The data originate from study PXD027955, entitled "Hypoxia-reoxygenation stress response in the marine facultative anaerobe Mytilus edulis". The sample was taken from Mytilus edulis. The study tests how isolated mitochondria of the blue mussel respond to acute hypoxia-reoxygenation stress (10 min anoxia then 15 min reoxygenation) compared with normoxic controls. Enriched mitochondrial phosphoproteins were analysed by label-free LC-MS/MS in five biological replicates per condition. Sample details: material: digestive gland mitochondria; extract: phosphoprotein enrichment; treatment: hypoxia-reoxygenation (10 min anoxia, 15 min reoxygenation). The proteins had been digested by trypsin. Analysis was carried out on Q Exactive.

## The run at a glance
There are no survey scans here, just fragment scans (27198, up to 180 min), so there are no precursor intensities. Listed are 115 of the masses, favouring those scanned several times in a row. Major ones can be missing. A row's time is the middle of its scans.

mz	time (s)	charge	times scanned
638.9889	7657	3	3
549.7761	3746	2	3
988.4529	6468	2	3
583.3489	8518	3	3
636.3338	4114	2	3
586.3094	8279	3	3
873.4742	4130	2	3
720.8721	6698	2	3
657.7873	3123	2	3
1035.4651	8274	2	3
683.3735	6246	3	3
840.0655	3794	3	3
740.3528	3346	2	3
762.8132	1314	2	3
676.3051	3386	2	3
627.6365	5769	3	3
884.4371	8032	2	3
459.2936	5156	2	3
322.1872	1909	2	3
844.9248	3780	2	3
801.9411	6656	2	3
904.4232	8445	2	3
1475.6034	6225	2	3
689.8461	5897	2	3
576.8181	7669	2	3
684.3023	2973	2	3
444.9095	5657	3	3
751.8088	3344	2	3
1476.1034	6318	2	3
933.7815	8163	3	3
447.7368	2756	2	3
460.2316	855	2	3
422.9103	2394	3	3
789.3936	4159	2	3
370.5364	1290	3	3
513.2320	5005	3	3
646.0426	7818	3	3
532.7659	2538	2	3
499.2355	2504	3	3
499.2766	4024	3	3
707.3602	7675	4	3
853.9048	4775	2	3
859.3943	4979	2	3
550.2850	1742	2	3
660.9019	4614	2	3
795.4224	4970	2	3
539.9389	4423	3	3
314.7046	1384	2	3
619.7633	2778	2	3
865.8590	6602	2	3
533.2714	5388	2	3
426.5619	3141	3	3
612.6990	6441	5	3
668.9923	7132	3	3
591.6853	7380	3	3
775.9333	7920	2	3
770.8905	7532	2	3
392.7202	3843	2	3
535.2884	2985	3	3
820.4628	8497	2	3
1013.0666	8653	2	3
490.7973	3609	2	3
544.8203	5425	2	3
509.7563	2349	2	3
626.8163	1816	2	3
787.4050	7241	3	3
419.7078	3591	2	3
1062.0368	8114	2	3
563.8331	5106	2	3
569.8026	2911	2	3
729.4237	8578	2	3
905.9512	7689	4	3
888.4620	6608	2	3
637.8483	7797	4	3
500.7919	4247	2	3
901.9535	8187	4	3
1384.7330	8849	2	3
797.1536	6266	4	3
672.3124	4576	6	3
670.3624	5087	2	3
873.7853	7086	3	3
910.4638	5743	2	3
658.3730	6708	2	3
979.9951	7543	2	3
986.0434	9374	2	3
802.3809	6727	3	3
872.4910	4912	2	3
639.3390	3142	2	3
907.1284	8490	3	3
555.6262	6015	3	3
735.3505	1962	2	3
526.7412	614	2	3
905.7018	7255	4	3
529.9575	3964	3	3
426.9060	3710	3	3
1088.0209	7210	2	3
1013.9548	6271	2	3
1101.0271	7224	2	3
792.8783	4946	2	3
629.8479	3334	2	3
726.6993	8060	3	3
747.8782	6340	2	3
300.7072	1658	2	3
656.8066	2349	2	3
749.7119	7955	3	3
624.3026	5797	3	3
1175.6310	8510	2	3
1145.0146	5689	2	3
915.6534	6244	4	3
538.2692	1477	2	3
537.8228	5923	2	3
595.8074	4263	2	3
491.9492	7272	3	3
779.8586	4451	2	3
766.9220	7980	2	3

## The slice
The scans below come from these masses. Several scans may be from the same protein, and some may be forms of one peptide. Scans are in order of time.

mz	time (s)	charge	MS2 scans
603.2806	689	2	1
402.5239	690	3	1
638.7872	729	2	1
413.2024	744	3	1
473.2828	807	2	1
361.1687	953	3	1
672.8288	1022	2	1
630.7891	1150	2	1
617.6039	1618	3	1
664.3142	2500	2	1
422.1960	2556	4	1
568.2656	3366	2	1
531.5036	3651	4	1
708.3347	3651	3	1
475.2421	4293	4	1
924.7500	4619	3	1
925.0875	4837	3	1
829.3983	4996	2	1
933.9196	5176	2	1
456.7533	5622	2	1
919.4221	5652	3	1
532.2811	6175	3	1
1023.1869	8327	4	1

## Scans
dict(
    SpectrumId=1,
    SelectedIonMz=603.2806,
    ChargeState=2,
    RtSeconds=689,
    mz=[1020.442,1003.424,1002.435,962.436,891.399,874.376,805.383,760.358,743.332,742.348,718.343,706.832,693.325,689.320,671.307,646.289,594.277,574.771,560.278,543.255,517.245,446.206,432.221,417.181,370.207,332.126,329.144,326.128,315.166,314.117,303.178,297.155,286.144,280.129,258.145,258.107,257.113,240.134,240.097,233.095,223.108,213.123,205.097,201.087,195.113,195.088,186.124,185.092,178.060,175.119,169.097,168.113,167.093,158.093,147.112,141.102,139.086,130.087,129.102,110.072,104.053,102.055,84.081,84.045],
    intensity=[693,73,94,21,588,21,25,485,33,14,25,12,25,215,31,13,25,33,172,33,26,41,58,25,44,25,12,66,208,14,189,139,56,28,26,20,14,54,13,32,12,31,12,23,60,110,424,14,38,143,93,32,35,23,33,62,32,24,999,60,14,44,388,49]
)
Candidate peptides:
- GKEMAEQEQR, firm
Peak annotations: 1020.44 is y8 | 891.40 is y7 | 760.36 is y6 | 186.12 is b2 | 84.08 is Imm-K-NH3 | 689.32 is y5 | 315.17 is b3 | 303.18 is y2 | 560.28 is y4 | 175.12 is y1 | 297.16 is b3-H2O | 1002.44 is y8-H2O | 169.10 is b2-NH3 | 1003.42 is y8-NH3 | 432.22 is y3 | 240.13 is int(KE-H2O) | 84.05 is Imm-E-H2O | 102.06 is Imm-E | 446.21 is b4 | 543.26 is y4-NH3 | 743.33 is y6-NH3 | 574.77 is y9++ | 168.11 is b2-H2O | 671.31 is y5-H2O | 517.25 is b5 | 258.15 is int(KE) | 332.13 is int(EMA) | 594.28 is parent-H2O++ | 201.09 is int(AE) | 158.09 is y1-NH3 | 874.38 is y7-NH3 | 258.11 is int(EQ) | 104.05 is Imm-M | 742.35 is y6-H2O | 314.12 is int(EMA-H2O) | 240.10 is int(EQ-H2O) | 646.29 is b6 | 329.14 is int(AEQ)

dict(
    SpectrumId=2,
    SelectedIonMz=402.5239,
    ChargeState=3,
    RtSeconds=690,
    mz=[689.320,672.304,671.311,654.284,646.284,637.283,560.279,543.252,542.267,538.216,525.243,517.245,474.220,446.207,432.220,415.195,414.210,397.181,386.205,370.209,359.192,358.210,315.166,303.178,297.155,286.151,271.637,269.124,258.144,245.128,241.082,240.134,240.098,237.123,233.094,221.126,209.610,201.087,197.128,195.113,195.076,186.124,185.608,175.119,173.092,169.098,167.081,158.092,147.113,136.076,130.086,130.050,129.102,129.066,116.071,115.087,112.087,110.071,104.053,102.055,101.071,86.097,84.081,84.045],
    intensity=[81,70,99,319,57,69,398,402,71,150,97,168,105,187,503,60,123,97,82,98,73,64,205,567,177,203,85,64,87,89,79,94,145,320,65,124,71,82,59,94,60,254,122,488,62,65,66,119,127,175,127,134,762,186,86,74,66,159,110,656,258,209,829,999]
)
Same neutral mass as scan 1, at another charge and at about the same time. Shared peaks include that scan's b4, b5, b6, y1, y2, y3, y4 and y5.
Candidate peptides:
- GKEMAEQEQR, firm
Peak annotations: 84.05 is Imm-E-H2O | 84.08 is Imm-K-NH3 | 102.06 is Imm-E | 303.18 is y2 | 432.22 is y3 | 175.12 is y1 | 543.25 is y4-NH3 | 560.28 is y4 | 101.07 is Imm-Q | 186.12 is b2 | 315.17 is b3 | 286.15 is y2-NH3 | 446.21 is b4 | 297.16 is b3-H2O | 517.25 is b5 | 414.21 is y3-H2O | 158.09 is y1-NH3 | 104.05 is Imm-M | 671.31 is y5-H2O | 271.64 is y4-H2O++ | 689.32 is y5 | 542.27 is y4-H2O | 112.09 is Imm-R-NH3 | 169.10 is b2-NH3 | 415.20 is y3-NH3 | 646.28 is b6

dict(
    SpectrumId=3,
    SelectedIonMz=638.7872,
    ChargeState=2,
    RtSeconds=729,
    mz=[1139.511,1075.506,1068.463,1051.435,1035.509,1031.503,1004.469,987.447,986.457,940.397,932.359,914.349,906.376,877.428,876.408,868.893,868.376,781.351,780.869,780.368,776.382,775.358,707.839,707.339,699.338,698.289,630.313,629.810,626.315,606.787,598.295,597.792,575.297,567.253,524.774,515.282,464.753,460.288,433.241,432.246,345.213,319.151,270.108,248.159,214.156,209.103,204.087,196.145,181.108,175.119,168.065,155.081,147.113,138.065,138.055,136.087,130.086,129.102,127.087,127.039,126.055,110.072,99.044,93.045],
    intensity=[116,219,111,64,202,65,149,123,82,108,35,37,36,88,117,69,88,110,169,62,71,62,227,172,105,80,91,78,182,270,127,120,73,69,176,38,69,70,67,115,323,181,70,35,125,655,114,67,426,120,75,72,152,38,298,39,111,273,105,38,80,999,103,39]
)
Candidate peptides:
- HAQTEMM(ox)SPTK, good
- HAQTEM(ox)MSPTK, speculative
The doubt is over which residue is modified.
Peak annotations (first sequence): 110.07 is Imm-H | 209.10 is b2 | 181.11 is a2 | 345.21 is y3 | 129.10 is y1-H2O | 606.79 is parent-CH4SO++ | 1075.51 is y10-CH4SO | 319.15 is b3-H2O | 147.11 is y1 | 1004.47 is y9-CH4SO | 876.41 is y8-CH4SO | 1139.51 is y10 | 432.25 is y4 | 1068.46 is y9 | 130.09 is y1-NH3 | 940.40 is y8 | 698.29 is b6 | 567.25 is b5 | 1051.44 is y9-NH3 | 515.28 is y5-CH4SO | 914.35 is b8-H2O | 932.36 is b8 | 248.16 is y2

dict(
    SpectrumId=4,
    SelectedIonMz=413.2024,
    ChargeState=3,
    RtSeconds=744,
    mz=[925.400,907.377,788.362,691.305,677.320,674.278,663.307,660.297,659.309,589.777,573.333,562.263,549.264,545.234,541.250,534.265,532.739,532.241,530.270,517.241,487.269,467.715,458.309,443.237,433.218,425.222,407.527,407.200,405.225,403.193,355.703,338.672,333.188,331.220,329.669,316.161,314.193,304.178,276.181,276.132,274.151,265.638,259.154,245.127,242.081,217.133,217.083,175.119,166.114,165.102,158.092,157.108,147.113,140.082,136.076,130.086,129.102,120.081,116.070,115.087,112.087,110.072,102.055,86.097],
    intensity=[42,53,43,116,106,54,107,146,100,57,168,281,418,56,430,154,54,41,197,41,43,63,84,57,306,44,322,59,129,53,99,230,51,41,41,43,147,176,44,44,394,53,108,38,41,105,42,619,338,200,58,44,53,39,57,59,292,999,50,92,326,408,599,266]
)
Candidate peptides:
- RFEEESERR, firm
Peak annotations: 120.08 is Imm-F | 175.12 is y1 | 102.06 is Imm-E | 541.25 is y8++ | 274.15 is y4++ | 166.11 is y2++ | 112.09 is Imm-R-NH3 | 407.53 is parent-NH3+++ | 433.22 is b3 | 562.26 is b4 | 338.67 is y5++ | 530.27 is y4-NH3 | 304.18 is b2 | 534.27 is a4 | 314.19 is y2-NH3 | 405.23 is a3 | 691.31 is b5 | 663.31 is a5 | 659.31 is y5-NH3 | 467.72 is y7++ | 407.20 is parent-H2O+++ | 158.09 is y1-NH3 | 443.24 is y3-NH3 | 545.23 is b4-NH3 | 674.28 is b5-NH3 | 532.74 is y8-NH3++ | 265.64 is y4-NH3++ | 403.19 is y6++ | 907.38 is b7 | 157.11 is y1-H2O | 276.18 is a2 | 788.36 is y6-NH3 | 217.08 is int(ES) | 329.67 is y5-H2O++ | 331.22 is y2 | 532.24 is b8++

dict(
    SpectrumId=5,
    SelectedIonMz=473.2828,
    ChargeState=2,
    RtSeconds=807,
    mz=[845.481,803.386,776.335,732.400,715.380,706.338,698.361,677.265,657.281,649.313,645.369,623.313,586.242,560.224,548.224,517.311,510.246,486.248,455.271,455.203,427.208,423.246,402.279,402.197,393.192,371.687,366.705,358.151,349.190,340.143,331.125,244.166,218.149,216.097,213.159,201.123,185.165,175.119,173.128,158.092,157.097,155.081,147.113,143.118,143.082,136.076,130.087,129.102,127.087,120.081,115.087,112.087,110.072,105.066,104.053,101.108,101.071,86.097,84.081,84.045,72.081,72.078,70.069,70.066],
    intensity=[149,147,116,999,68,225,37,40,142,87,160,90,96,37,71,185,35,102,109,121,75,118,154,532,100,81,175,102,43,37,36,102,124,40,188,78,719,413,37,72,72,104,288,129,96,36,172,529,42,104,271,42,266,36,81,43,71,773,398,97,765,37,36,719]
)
Candidate peptides:
- VLSQDVKR at M+1, firm
Peak annotations: 732.40 is y6 | 86.10 is Imm-L/I | 72.08 is Imm-V | 185.17 is a2 | 175.12 is y1 | 84.08 is Imm-K-NH3 | 213.16 is b2 | 517.31 is y4 | 366.71 is y6++ | 645.37 is y5 | 402.28 is y3 | 845.48 is y7 | 423.25 is y7++ | 84.05 is Imm-Q-NH3 | 201.12 is int(LS) | 158.09 is y1-NH3 | 101.07 is Imm-Q | 715.38 is y6-NH3 | 101.11 is Imm-K | 112.09 is Imm-R-NH3 | 216.10 is int(SQ) | 173.13 is int(LS-CO) | 331.13 is int(SQD)

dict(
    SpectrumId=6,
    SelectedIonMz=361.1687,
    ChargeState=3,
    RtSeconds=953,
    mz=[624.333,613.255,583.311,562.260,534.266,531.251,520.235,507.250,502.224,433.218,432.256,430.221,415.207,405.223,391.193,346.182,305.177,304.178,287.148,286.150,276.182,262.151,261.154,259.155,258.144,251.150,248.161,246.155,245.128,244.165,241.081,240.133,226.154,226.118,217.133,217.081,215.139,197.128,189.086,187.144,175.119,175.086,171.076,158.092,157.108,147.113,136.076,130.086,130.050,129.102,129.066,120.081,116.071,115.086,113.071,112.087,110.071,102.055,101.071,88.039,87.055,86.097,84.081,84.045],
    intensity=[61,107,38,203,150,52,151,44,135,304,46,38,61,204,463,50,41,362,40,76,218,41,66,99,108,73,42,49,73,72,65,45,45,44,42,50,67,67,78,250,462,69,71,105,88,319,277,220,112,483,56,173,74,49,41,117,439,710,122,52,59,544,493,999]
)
Against scan 4, this peptide measures about 156.10 Da lighter. Shared peaks include that scan's b2, b3, b4 and y1.
Candidate peptides:
- RFEEESER, firm
Peak annotations: 84.05 is Imm-E-H2O | 102.06 is Imm-E | 391.19 is y3 | 175.12 is y1 | 304.18 is b2 | 433.22 is b3 | 276.18 is a2 | 405.22 is a3 | 562.26 is b4 | 120.08 is Imm-F | 520.24 is y4 | 534.27 is a4 | 502.22 is y4-H2O | 112.09 is Imm-R-NH3 | 158.09 is y1-NH3 | 157.11 is y1-H2O | 286.15 is y2-H2O | 415.21 is b3-H2O | 287.15 is b2-NH3

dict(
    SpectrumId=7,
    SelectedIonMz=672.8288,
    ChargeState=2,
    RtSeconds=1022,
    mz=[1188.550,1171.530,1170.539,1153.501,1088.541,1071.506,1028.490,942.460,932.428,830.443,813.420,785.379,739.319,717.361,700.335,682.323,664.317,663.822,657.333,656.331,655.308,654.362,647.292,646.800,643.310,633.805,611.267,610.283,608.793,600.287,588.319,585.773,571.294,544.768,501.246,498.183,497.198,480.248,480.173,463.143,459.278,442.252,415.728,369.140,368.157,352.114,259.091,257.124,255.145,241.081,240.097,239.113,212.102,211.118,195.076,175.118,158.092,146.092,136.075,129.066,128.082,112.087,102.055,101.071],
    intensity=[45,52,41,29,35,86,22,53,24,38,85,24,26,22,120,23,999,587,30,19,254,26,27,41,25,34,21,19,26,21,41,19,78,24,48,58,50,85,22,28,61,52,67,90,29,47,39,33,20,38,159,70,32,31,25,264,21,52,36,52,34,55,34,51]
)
Candidate peptides:
- QQEELEEQRR, firm
Peak annotations: 664.32 is parent-NH3++ | 663.82 is parent-H2O++ | 175.12 is y1 | 240.10 is b2-NH3 | 700.34 is y5-NH3 | 369.14 is b3-NH3 | 1071.51 is y8-NH3 | 813.42 is y6-NH3 | 480.25 is y7++ | 571.29 is y4-NH3 | 239.11 is b2-H2O | 415.73 is y6++ | 459.28 is y3 | 498.18 is b4-NH3 | 112.09 is Imm-R-NH3 | 942.46 is y7-NH3 | 442.25 is y3-NH3 | 101.07 is a1 | 497.20 is b4-H2O | 588.32 is y4 | 1170.54 is b9 | 259.09 is int(EE) | 241.08 is int(EE-H2O) | 830.44 is y6 | 1088.54 is y8 | 102.06 is Imm-E | 257.12 is b2 | 368.16 is b3-H2O | 1153.50 is b9-NH3 | 739.32 is b6-H2O | 608.79 is y9++ | 544.77 is y8++ | 717.36 is y5 | 611.27 is b5-NH3 | 158.09 is y1-NH3 | 600.29 is y9-NH3++ | 610.28 is b5-H2O | 585.77 is b9++

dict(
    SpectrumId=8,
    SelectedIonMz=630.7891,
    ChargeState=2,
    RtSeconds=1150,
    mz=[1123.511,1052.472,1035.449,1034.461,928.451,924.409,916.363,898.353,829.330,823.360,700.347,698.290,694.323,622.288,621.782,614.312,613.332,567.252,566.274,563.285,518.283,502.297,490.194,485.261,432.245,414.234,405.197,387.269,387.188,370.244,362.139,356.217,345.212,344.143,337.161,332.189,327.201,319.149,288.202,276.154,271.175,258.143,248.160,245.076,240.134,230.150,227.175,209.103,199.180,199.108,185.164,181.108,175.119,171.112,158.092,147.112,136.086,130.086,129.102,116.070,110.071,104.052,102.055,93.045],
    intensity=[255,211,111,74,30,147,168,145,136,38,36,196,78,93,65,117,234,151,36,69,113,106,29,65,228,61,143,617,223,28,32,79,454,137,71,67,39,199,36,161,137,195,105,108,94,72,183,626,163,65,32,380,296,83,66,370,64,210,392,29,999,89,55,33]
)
Relative to scan 3, this peptide measures about 16.00 Da lighter. The peaks in common include scan 3's b2, b5, b6, y1, y2, y3 and y4. Moved by the same mass: that scan's b8 to 916.36, y8 to 924.41, y9 to 1052.47, y10 to 1123.51.
Candidate peptides:
- HAQTEMMSPTK, firm
Peak annotations: 110.07 is Imm-H | 209.10 is b2 | 345.21 is y3 | 129.10 is y1-H2O | 181.11 is a2 | 147.11 is y1 | 1123.51 is y10 | 432.25 is y4 | 1052.47 is y9 | 130.09 is y1-NH3 | 319.15 is b3-H2O | 698.29 is b6 | 916.36 is b8 | 567.25 is b5 | 924.41 is y8 | 898.35 is b8-H2O | 829.33 is b7 | 1035.45 is y9-NH3 | 248.16 is y2 | 622.29 is parent-H2O++ isotope | 104.05 is Imm-M | 171.11 is int(PT-CO) | 694.32 is y6 | 1034.46 is y9-H2O | 230.15 is y2-H2O | 337.16 is b3 | 563.29 is y5 | 199.11 is int(PT) | 621.78 is parent-H2O++ | 414.23 is y4-H2O | 102.06 is Imm-E | 327.20 is y3-H2O | 823.36 is y7 | 362.14 is int(TEM) | 490.19 is int(QTEM)

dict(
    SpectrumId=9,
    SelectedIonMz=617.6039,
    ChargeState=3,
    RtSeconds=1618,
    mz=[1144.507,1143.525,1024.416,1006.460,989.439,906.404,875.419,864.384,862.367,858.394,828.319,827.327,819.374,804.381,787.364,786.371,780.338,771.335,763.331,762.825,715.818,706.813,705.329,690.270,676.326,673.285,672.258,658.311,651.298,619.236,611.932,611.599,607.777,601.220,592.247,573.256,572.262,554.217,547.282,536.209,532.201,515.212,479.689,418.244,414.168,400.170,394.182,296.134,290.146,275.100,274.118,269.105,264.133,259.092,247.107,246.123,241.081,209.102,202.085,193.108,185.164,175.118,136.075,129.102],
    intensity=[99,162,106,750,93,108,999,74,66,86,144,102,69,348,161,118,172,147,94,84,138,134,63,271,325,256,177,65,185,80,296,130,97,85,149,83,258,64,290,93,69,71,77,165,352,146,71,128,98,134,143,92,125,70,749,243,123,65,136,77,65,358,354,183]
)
Candidate peptides:
- QYEESAHMAQEEKDR, firm
Peak annotations: 875.42 is y7 | 1006.46 is y8 | 175.12 is y1 | 136.08 is Imm-Y | 414.17 is b7-H2O++ | 804.38 is y6 | 676.33 is y5 | 611.93 is parent-NH3+++ | 547.28 is y4 | 690.27 is b6-H2O | 572.26 is y9++ | 651.30 is y11++ | 780.34 is y13++ | 418.24 is y3 | 1143.53 is y9 | 787.36 is y6-NH3 | 771.34 is y13-H2O++ | 828.32 is b7-NH3 | 274.12 is b2-H2O | 715.82 is y12++ | 706.81 is y12-H2O++ | 275.10 is b2-NH3 | 611.60 is parent-H2O+++ | 296.13 is int(SAH) | 264.13 is a2 | 241.08 is int(EE-H2O) | 786.37 is y6-H2O | 827.33 is b7-H2O | 290.15 is y2 | 607.78 is y10++ | 989.44 is y8-NH3 | 269.11 is int(HM) | 858.39 is y7-NH3 | 619.24 is b5-H2O | 479.69 is b8-H2O++ | 394.18 is y6-NH3++ | 515.21 is b9-H2O++ | 259.09 is int(EE) | 532.20 is b4-H2O | 658.31 is y5-H2O | 209.10 is int(AH)

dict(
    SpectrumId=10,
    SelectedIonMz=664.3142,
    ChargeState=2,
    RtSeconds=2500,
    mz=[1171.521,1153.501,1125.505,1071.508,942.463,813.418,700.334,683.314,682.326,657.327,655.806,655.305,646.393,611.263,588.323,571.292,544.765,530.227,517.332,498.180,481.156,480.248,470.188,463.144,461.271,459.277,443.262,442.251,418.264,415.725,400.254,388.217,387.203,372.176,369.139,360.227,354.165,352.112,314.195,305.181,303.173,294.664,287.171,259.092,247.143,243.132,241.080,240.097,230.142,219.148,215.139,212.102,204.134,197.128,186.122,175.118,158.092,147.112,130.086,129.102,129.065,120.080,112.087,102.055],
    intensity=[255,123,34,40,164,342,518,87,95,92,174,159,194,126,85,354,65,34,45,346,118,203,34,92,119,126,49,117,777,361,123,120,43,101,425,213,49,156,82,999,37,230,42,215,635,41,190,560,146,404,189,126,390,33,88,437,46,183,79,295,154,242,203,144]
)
Against scan 7, this peptide measures about 17.03 Da lighter. Recurring here: that scan's y1, y3, y4, y6++, y7++ and y8++. Moved by the same mass: that scan's b2 to 240.10, b9 to 1153.50.
Candidate peptides:
- (pyro)-QQEELEEQRR, firm
Peak annotations: 240.10 is b2 | 700.33 is y5-NH3 | 175.12 is y1 | 369.14 is b3 | 415.73 is y6++ | 571.29 is y4-NH3 | 498.18 is b4 | 813.42 is y6-NH3 | 259.09 is int(EE) | 112.09 is Imm-R-NH3 | 480.25 is y7++ | 241.08 is int(EE-H2O) | 215.14 is int(EL-CO) | 655.81 is parent-NH3++ | 942.46 is y7-NH3 | 655.31 is parent-H2O++ | 352.11 is b3-NH3 | 102.06 is Imm-E | 459.28 is y3 | 212.10 is a2 | 611.26 is b5 | 1153.50 is b9 | 481.16 is b4-NH3 | 442.25 is y3-NH3 | 372.18 is int(EEL) | 588.32 is y4 | 314.20 is y2-NH3 | 544.77 is y8++ | 354.17 is int(EEL-H2O) | 158.09 is y1-NH3 | 243.13 is int(EL) | 1071.51 is y8-NH3 | 470.19 is a4 | 1125.51 is a9

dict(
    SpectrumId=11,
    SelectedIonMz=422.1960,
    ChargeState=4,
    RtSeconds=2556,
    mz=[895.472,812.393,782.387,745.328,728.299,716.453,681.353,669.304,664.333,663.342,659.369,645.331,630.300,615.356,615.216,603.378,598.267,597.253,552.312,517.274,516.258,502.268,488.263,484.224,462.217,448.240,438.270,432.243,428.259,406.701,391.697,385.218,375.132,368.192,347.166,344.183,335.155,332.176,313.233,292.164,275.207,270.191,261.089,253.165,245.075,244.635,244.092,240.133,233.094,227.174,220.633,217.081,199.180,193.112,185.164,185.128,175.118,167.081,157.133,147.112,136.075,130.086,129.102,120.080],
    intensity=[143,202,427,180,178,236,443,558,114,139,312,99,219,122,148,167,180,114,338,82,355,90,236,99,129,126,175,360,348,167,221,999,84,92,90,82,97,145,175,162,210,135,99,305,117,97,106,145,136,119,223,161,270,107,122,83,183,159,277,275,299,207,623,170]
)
Candidate peptides:
- LRDMNDEMENYKK, firm
Peak annotations: 385.22 is b3 | 129.10 is y1-H2O | 681.35 is y5 | 516.26 is b4 | 552.31 is y4 | 253.17 is b2-NH3 | 136.08 is Imm-Y | 147.11 is y1 | 488.26 is a4 | 630.30 is b5 | 275.21 is y2 | 130.09 is y1-NH3 | 812.39 is y6 | 745.33 is b6 | 728.30 is b6-NH3 | 438.27 is y3 | 406.70 is y6++ | 292.16 is int(YK) | 217.08 is int(DE-CO) | 332.18 is y5-H2O++ | 663.34 is y5-H2O | 233.09 is int(EM-CO) | 270.19 is b2 | 462.22 is y7-H2O++ | 245.08 is int(DE) | 664.33 is y5-NH3 | 193.11 is b3++ | 244.09 is int(EN) | 261.09 is int(EM) | 368.19 is b3-NH3 | 375.13 is int(MEN)

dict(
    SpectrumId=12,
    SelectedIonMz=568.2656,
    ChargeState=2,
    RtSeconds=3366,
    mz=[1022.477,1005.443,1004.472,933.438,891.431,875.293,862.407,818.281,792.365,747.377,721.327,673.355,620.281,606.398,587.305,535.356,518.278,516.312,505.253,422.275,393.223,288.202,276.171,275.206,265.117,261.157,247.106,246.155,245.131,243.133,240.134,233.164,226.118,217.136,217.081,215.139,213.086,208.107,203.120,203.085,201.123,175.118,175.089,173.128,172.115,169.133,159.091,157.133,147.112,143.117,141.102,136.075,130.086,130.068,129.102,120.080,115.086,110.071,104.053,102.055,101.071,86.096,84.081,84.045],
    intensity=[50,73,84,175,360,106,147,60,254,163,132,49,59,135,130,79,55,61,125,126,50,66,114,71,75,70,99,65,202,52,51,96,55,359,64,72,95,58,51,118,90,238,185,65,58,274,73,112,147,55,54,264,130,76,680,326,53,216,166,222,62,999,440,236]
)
Candidate peptides:
- MAADC(cam)AVELR, firm
Peak annotations: 86.10 is Imm-L/I | 175.12 is y1 | 84.05 is Imm-E-H2O | 102.06 is Imm-E | 175.09 is a2 | 933.44 is y8 | 104.05 is Imm-M | 747.38 is y6 | 862.41 is y7 | 203.09 is b2 | 1004.47 is y9 | 288.20 is y2 | 516.31 is y4

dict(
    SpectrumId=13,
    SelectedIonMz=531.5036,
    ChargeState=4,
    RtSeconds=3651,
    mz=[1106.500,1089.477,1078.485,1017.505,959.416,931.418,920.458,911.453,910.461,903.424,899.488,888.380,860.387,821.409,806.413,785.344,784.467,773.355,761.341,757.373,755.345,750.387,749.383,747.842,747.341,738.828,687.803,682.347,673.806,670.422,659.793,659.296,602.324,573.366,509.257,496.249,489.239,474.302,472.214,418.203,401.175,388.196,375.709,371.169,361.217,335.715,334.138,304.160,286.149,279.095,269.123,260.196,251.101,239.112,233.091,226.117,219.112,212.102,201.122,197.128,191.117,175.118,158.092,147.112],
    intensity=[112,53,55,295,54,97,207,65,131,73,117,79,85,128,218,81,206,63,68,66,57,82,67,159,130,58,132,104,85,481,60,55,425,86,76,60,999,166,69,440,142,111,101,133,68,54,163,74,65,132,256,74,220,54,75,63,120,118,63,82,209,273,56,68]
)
Candidate peptides:
- FADYNKETHPNGFLANER, firm
Peak annotations: 489.24 is y4 | 418.20 is y3 | 602.32 is y5 | 1017.51 is y9 | 175.12 is y1 | 269.12 is int(PNG) | 251.10 is int(DY-CO) | 806.41 is y7 | 191.12 is a2 | 920.46 is y8 | 334.14 is b3 | 401.18 is y3-NH3 | 687.80 is b12++ | 279.10 is int(DY) | 219.11 is b2 | 212.10 is int(PN) | 509.26 is y9++ | 304.16 is y2 | 903.42 is y8-NH3 | 472.21 is y4-NH3 | 761.34 is b13++ | 286.15 is y2-H2O | 496.25 is int(KETH) | 659.79 is b11++ isotope | 158.09 is y1-NH3 | 659.30 is b11++ | 239.11 is int(TH)

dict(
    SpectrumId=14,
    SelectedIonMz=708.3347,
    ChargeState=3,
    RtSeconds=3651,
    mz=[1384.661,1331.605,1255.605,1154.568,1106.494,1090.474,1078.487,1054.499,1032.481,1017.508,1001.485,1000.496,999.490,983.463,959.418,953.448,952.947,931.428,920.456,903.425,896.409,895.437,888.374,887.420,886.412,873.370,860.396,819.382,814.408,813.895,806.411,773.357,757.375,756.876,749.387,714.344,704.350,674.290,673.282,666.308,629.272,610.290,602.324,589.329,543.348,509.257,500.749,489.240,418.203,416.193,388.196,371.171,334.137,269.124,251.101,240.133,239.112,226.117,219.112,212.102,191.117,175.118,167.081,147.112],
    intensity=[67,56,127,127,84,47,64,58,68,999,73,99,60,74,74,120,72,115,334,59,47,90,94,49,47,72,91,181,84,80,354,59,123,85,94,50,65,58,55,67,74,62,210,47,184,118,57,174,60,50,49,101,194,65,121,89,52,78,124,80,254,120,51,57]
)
Same neutral mass as scan 13, at another charge and at about the same time. The peaks in common include scan 13's y1, y3, y4, y5, y7, y8, y9 and y9++.
Candidate peptides:
- FADYNKETHPNGFLANER, firm
Peak annotations: 1017.51 is y9 | 806.41 is y7 | 920.46 is y8 | 191.12 is a2 | 602.32 is y5 | 334.14 is b3 | 489.24 is y4 | 1154.57 is y10 | 1255.61 is y11 | 219.11 is b2 | 757.38 is y13++ isotope | 175.12 is y1 | 953.45 is y16++ isotope | 509.26 is y9++ | 1000.50 is y9-NH3 | 749.39 is y6 | 895.44 is y15++ | 756.88 is y13++ | 1106.49 is b9 | 212.10 is int(PN) | 813.90 is y14++ | 952.95 is y16++ | 1384.66 is y12 | 269.12 is int(PNG) | 1078.49 is a9 | 999.49 is y9-H2O | 418.20 is y3 | 903.43 is y8-NH3 | 500.75 is y9-NH3++ | 239.11 is int(TH) | 416.19 is int(PNGF) | 886.41 is y15-H2O++

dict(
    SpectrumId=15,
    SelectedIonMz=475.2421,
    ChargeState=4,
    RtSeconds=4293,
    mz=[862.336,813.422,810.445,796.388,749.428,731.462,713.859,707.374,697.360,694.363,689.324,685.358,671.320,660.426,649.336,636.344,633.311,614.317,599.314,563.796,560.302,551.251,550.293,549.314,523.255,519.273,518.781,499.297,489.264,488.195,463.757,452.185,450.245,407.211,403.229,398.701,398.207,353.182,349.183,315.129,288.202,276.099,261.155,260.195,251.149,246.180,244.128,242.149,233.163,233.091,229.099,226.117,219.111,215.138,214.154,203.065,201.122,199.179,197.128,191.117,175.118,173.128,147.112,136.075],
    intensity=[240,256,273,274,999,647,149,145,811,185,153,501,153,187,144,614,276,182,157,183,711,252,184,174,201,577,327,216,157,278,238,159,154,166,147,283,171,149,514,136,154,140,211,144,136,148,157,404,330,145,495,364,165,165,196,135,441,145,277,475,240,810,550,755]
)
Candidate peptides:
- IDDKETASDLLHAENVK, firm
Peak annotations: 697.36 is y6 | 560.30 is y5 | 147.11 is y1 | 349.18 is y6++ | 201.12 is a2 | 488.20 is int(DDKE) | 810.45 is y7 | 452.19 is int(HAEN) | 489.26 is y4 | 713.86 is y13++ | 246.18 is y2 | 649.34 is y12++ | 315.13 is int(AEN)

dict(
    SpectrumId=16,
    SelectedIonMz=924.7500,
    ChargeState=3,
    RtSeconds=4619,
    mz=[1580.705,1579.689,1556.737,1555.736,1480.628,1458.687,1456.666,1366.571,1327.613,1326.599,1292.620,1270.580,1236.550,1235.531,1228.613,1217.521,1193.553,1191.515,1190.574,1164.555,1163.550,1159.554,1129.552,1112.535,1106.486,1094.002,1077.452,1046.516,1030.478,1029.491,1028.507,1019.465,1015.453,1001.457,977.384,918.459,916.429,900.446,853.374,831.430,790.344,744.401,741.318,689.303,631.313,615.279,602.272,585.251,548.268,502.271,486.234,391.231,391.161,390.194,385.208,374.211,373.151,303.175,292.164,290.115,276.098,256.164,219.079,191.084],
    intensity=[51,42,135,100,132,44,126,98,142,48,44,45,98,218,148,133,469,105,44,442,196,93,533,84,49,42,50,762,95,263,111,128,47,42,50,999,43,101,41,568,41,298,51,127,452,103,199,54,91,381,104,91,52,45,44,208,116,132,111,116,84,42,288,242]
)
Candidate peptides:
- SMATLEEKESEMNVM(ox)QSSLEQAQR, firm
Peak annotations: 918.46 is y8 | 1046.52 is y9 | 831.43 is y7 | 1129.55 is y10-CH4SO | 1193.55 is y10 | 631.31 is y5 | 502.27 is y4 | 744.40 is y6 | 219.08 is b2 | 1029.49 is y9-NH3 | 191.08 is a2 | 1235.53 is b11 | 374.21 is y3 | 1228.61 is y11-CH4SO | 1217.52 is b11-H2O | 303.18 is y2 | 1480.63 is b13 | 1019.47 is b9 | 290.12 is b3 | 373.15 is b4-H2O | 1028.51 is y9-H2O | 1191.52 is b21-NH3++ | 486.23 is b5-H2O | 615.28 is b6-H2O | 900.45 is y8-H2O | 1366.57 is b12 | 276.10 is int(M(ox)Q) | 391.16 is b4 | 1580.71 is b14 isotope | 1106.49 is b10 | 1292.62 is y11 | 1579.69 is b14 | 1001.46 is b9-H2O | 790.34 is b14++

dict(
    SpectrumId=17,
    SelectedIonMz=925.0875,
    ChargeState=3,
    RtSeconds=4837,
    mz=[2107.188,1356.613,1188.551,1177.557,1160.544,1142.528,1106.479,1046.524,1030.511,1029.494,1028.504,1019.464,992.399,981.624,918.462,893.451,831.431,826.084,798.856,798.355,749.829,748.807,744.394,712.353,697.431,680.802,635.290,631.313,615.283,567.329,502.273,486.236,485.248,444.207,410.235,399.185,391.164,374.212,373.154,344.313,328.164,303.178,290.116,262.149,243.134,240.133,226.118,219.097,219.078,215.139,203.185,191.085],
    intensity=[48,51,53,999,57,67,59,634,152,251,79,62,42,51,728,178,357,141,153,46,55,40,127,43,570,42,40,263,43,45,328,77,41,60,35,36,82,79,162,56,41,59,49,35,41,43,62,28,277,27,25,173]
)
Candidate peptides:
- SMATLEEKESEM(ox)NVMQSSLEQAQR at M+1, firm
Peak annotations: 1177.56 is y10 | 918.46 is y8 | 1046.52 is y9 | 831.43 is y7 | 502.27 is y4 | 219.08 is b2 | 631.31 is y5 | 1029.49 is y9-NH3 | 191.09 is a2 | 373.15 is b4-H2O | 798.86 is b14++ isotope | 744.39 is y6 | 391.16 is b4 | 1028.50 is y9-H2O | 374.21 is y3 | 486.24 is b5-H2O | 1019.46 is b9 | 303.18 is y2 | 1160.54 is y10-NH3 | 290.12 is b3 | 798.36 is b14++ | 615.28 is b6-H2O | 243.13 is int(LE) | 485.25 is y4-NH3 | 748.81 is b13++ | 215.14 is int(TL)

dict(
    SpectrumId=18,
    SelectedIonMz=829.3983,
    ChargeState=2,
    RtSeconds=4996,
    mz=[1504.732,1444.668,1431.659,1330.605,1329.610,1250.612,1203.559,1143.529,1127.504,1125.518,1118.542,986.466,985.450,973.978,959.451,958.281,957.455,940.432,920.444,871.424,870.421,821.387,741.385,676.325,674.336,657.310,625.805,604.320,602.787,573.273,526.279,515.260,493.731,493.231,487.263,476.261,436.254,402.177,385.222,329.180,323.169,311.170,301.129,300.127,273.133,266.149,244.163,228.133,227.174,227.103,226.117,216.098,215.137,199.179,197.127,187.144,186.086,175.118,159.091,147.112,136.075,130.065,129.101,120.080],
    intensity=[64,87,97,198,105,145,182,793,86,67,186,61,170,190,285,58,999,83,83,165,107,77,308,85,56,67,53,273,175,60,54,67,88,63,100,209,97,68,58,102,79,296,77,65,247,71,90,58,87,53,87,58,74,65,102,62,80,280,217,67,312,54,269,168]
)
Candidate peptides:
- ITNWWSEHQGMLR, firm
Peak annotations: 957.46 is y8 | 1143.53 is y9 | 741.39 is y6 | 311.17 is b3-H2O | 175.12 is y1 | 604.32 is y5 | 273.13 is int(NW-CO) | 159.09 is Imm-W | 476.26 is y4 | 870.42 is y7 | 1329.61 is y10 | 329.18 is b3 | 197.13 is b2-H2O | 487.26 is a4 | 940.43 is y8-NH3 | 186.09 is int(QG) | 301.13 is int(NW) | 215.14 is b2 | 402.18 is int(TNW) | 1125.52 is y9-H2O | 515.26 is b4 | 187.14 is a2 | 216.10 is int(TN)

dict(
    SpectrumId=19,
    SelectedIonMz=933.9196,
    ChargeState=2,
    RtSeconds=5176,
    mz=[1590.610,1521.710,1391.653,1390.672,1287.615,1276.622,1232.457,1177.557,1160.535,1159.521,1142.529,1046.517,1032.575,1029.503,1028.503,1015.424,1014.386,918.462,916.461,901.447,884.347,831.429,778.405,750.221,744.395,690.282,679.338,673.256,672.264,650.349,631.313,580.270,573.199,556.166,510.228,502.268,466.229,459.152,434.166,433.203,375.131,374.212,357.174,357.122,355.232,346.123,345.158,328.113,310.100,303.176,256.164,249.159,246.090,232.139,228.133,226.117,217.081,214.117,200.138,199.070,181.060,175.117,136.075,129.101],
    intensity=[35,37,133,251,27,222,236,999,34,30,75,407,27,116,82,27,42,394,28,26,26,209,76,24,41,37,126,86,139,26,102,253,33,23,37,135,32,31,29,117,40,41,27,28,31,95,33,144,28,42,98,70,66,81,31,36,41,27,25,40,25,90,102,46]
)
Against scan 16, the neutral mass is about 905.40 Da lighter. Shared peaks include scan 16's y2, y3, y4, y5, y6, y7, y8 and y9.
Candidate peptides:
- ESEMNVMQSSLEQAQR, firm
Peak annotations: 1177.56 is y10 | 1046.52 is y9 | 918.46 is y8 | 580.27 is y10-H2O++ | 1390.67 is y12 | 1276.62 is y11 | 831.43 is y7 | 328.11 is b3-H2O | 672.26 is b6-H2O | 502.27 is y4 | 1029.50 is y9-NH3 | 631.31 is y5 | 346.12 is b3 | 175.12 is y1 | 1028.50 is y9-H2O | 246.09 is int(MN) | 303.18 is y2 | 744.40 is y6 | 374.21 is y3 | 217.08 is b2 | 375.13 is int(EMN) | 199.07 is b2-H2O | 690.28 is b6 | 1521.71 is y13 | 1160.54 is y10-NH3 | 345.16 is int(MNV) | 573.20 is b5-H2O | 459.15 is b4-H2O | 434.17 is int(MQSS) | 357.12 is int(EMN-H2O) | 214.12 is int(NV)

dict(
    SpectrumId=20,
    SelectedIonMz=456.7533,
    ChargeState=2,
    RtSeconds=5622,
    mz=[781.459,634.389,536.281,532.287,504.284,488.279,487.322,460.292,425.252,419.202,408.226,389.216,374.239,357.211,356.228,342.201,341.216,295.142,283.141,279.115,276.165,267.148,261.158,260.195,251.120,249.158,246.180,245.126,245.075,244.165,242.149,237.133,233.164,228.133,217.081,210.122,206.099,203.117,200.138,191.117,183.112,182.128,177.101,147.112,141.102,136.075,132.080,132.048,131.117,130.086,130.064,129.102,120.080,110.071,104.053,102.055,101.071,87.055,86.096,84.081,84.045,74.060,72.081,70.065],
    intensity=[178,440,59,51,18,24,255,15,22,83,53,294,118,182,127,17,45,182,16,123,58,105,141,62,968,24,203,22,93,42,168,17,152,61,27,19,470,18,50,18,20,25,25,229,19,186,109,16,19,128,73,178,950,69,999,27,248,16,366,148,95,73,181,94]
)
Candidate peptides:
- MFFLQVK, firm
Peak annotations: 104.05 is Imm-M | 251.12 is a2 | 120.08 is Imm-F | 634.39 is y5 | 86.10 is Imm-L/I | 389.22 is int(FLQ) | 487.32 is y4 | 101.07 is Imm-Q | 147.11 is y1 | 246.18 is y2 | 357.21 is y3-NH3 | 295.14 is int(FF) | 72.08 is Imm-V | 129.10 is y1-H2O | 781.46 is y6 | 242.15 is int(LQ) | 233.16 is int(FL-CO) | 84.08 is Imm-K-NH3 | 261.16 is int(FL) | 130.09 is y1-NH3 | 356.23 is y3-H2O | 279.12 is b2 | 374.24 is y3 | 267.15 is int(FF-CO) | 84.05 is Imm-Q-NH3 | 228.13 is int(QV) | 536.28 is int(FFLQ) | 408.23 is int(FFL) | 200.14 is int(QV-CO) | 341.22 is int(LQV) | 244.17 is y4++

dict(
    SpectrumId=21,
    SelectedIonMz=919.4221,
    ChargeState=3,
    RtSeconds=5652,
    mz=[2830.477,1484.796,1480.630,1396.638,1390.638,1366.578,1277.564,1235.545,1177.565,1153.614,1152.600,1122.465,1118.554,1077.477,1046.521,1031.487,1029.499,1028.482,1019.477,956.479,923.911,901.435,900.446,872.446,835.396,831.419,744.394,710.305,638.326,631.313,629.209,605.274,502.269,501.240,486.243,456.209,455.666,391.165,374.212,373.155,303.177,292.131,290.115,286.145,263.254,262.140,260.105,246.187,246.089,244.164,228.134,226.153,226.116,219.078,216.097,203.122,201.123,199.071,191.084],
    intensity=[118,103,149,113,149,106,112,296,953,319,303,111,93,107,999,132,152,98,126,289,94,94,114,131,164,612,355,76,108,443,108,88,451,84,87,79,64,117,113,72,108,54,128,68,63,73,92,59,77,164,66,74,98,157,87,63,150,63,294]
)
Compared with scan 16, the neutral mass is about 15.98 Da lighter. The peaks in common include that scan's b13, y2, y3, y4, y5, y6, y7 and y9. Moved by the same mass: that scan's y10 to 1177.57.
Candidate peptides:
- SMATLEEKESEMNVMQSSLEQAQR, firm
Peak annotations: 1046.52 is y9 | 1177.57 is y10 | 831.42 is y7 | 502.27 is y4 | 631.31 is y5 | 744.39 is y6 | 1235.55 is b11 | 191.08 is a2 | 219.08 is b2 | 1029.50 is y9-NH3 | 201.12 is int(SL) | 1480.63 is b13 | 290.12 is b3 | 1019.48 is b9 | 391.17 is b4 | 900.45 is y8-H2O | 374.21 is y3 | 303.18 is y2 | 1366.58 is b12 | 901.44 is y8-NH3 | 260.11 is int(MQ) | 486.24 is b5-H2O | 216.10 is int(QS) | 501.24 is b9-H2O++ | 246.09 is int(MN) | 373.16 is b4-H2O | 286.15 is y2-NH3

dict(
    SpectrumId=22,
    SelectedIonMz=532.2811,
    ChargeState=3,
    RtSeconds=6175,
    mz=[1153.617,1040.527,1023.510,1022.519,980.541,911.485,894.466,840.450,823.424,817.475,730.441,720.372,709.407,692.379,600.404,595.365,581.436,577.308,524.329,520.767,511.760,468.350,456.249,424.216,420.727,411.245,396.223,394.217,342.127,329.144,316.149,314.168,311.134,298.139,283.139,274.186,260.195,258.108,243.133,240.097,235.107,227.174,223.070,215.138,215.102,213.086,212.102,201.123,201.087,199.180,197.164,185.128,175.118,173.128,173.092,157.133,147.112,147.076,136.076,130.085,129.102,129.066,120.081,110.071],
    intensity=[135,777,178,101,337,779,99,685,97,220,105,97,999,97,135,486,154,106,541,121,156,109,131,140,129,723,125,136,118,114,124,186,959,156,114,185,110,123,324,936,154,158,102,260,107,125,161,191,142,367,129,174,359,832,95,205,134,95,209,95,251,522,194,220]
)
Candidate peptides:
- EQALIEAMNAIHVR, firm
Peak annotations: 709.41 is y6 | 311.13 is b3-H2O | 240.10 is b2-H2O | 911.49 is y8 | 1040.53 is y9 | 411.25 is y3 | 840.45 is y7 | 524.33 is y4 | 595.37 is y5 | 199.18 is int(LI-CO) | 175.12 is y1 | 243.13 is int(IE) | 215.14 is int(IE-CO) | 110.07 is Imm-H | 157.13 is int(AL-CO) | 314.17 is int(IEA) | 274.19 is y2 | 1023.51 is y9-NH3 | 185.13 is int(AL) | 227.17 is int(LI) | 511.76 is y9-H2O++ | 201.09 is int(EA) | 424.22 is b4-H2O | 394.22 is y3-NH3 | 1153.62 is y10 | 456.25 is y8++ | 420.73 is y7++ | 258.11 is b2 | 520.77 is y9++ | 329.14 is b3 | 577.31 is y10++ | 1022.52 is y9-H2O | 894.47 is y8-NH3 | 692.38 is y6-NH3 | 823.42 is y7-NH3 | 173.09 is int(EA-CO)

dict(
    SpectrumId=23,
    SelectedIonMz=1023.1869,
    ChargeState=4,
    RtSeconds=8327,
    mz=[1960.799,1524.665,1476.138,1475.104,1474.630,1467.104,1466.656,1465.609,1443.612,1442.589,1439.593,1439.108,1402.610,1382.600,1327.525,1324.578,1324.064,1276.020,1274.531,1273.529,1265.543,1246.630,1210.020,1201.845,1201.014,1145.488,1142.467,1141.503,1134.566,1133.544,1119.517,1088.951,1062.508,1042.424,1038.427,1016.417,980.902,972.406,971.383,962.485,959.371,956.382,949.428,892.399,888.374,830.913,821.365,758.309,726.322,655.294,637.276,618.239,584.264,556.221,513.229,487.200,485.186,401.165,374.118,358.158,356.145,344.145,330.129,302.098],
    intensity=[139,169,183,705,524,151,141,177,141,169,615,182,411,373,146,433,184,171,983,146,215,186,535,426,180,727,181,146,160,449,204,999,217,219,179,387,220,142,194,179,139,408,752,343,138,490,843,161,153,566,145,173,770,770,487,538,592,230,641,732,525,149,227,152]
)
Candidate peptides: no confident match

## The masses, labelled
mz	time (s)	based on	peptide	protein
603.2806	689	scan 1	GKEMAEQEQR	RDX (A0A8S3T3C9)
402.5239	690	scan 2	GKEMAEQEQR	RDX (A0A8S3T3C9)
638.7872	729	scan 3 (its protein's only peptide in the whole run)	HAQTEMM(ox)SPTK (site uncertain)	Uncharacterized protein (A0A8S3U9A4) (rests on one peptide)
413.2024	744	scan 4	RFEEESERR	RDX (A0A8S3T3C9)
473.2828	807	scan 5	VLSQDVKR at M+1	RDX (A0A8S3T3C9)
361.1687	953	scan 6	RFEEESER	RDX (A0A8S3T3C9)
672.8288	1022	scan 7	QQEELEEQRR	RDX (A0A8S3T3C9)
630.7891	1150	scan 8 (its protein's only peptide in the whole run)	HAQTEMMSPTK	Uncharacterized protein (A0A8S3U9A4) (rests on one peptide)
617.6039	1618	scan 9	QYEESAHMAQEEKDR	RDX (A0A8S3T3C9)
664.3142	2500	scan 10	(pyro)-QQEELEEQRR	RDX (A0A8S3T3C9)
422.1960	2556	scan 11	LRDMNDEMENYKK	RDX (A0A8S3T3C9)
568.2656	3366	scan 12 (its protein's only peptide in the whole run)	MAADC(cam)AVELR	DHRS1 (A0A8S3VG04) (rests on one peptide)
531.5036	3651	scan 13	FADYNKETHPNGFLANER	RDX (A0A8S3T3C9)
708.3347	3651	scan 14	FADYNKETHPNGFLANER	RDX (A0A8S3T3C9)
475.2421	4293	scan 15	IDDKETASDLLHAENVK	RDX (A0A8S3T3C9)
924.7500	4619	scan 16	SMATLEEKESEMNVM(ox)QSSLEQAQR	RDX (A0A8S3T3C9)
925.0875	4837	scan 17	SMATLEEKESEM(ox)NVMQSSLEQAQR at M+1	RDX (A0A8S3T3C9)
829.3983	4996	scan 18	ITNWWSEHQGMLR	RDX (A0A8S3T3C9)
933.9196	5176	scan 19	ESEMNVMQSSLEQAQR	RDX (A0A8S3T3C9)
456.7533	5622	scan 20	MFFLQVK	RDX (A0A8S3T3C9)
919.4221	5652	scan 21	SMATLEEKESEMNVMQSSLEQAQR	RDX (A0A8S3T3C9)
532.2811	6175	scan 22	EQALIEAMNAIHVR	RDX (A0A8S3T3C9)
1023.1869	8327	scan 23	not assigned	-

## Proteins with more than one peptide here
- Scans 1, 2, 4, 5, 6, 7, 9, 10, 11, 13, 14, 15, 16, 17, 18, 19, 20, 21 and 22: 14 peptides of RDX (MEDL_36806, A0A8S3T3C9). These scans cover residues 65-72, 101-107, 134-151, 172-184, 346-387, 395-409, 424-447, 453-466 and 562-578 of its 605 residues.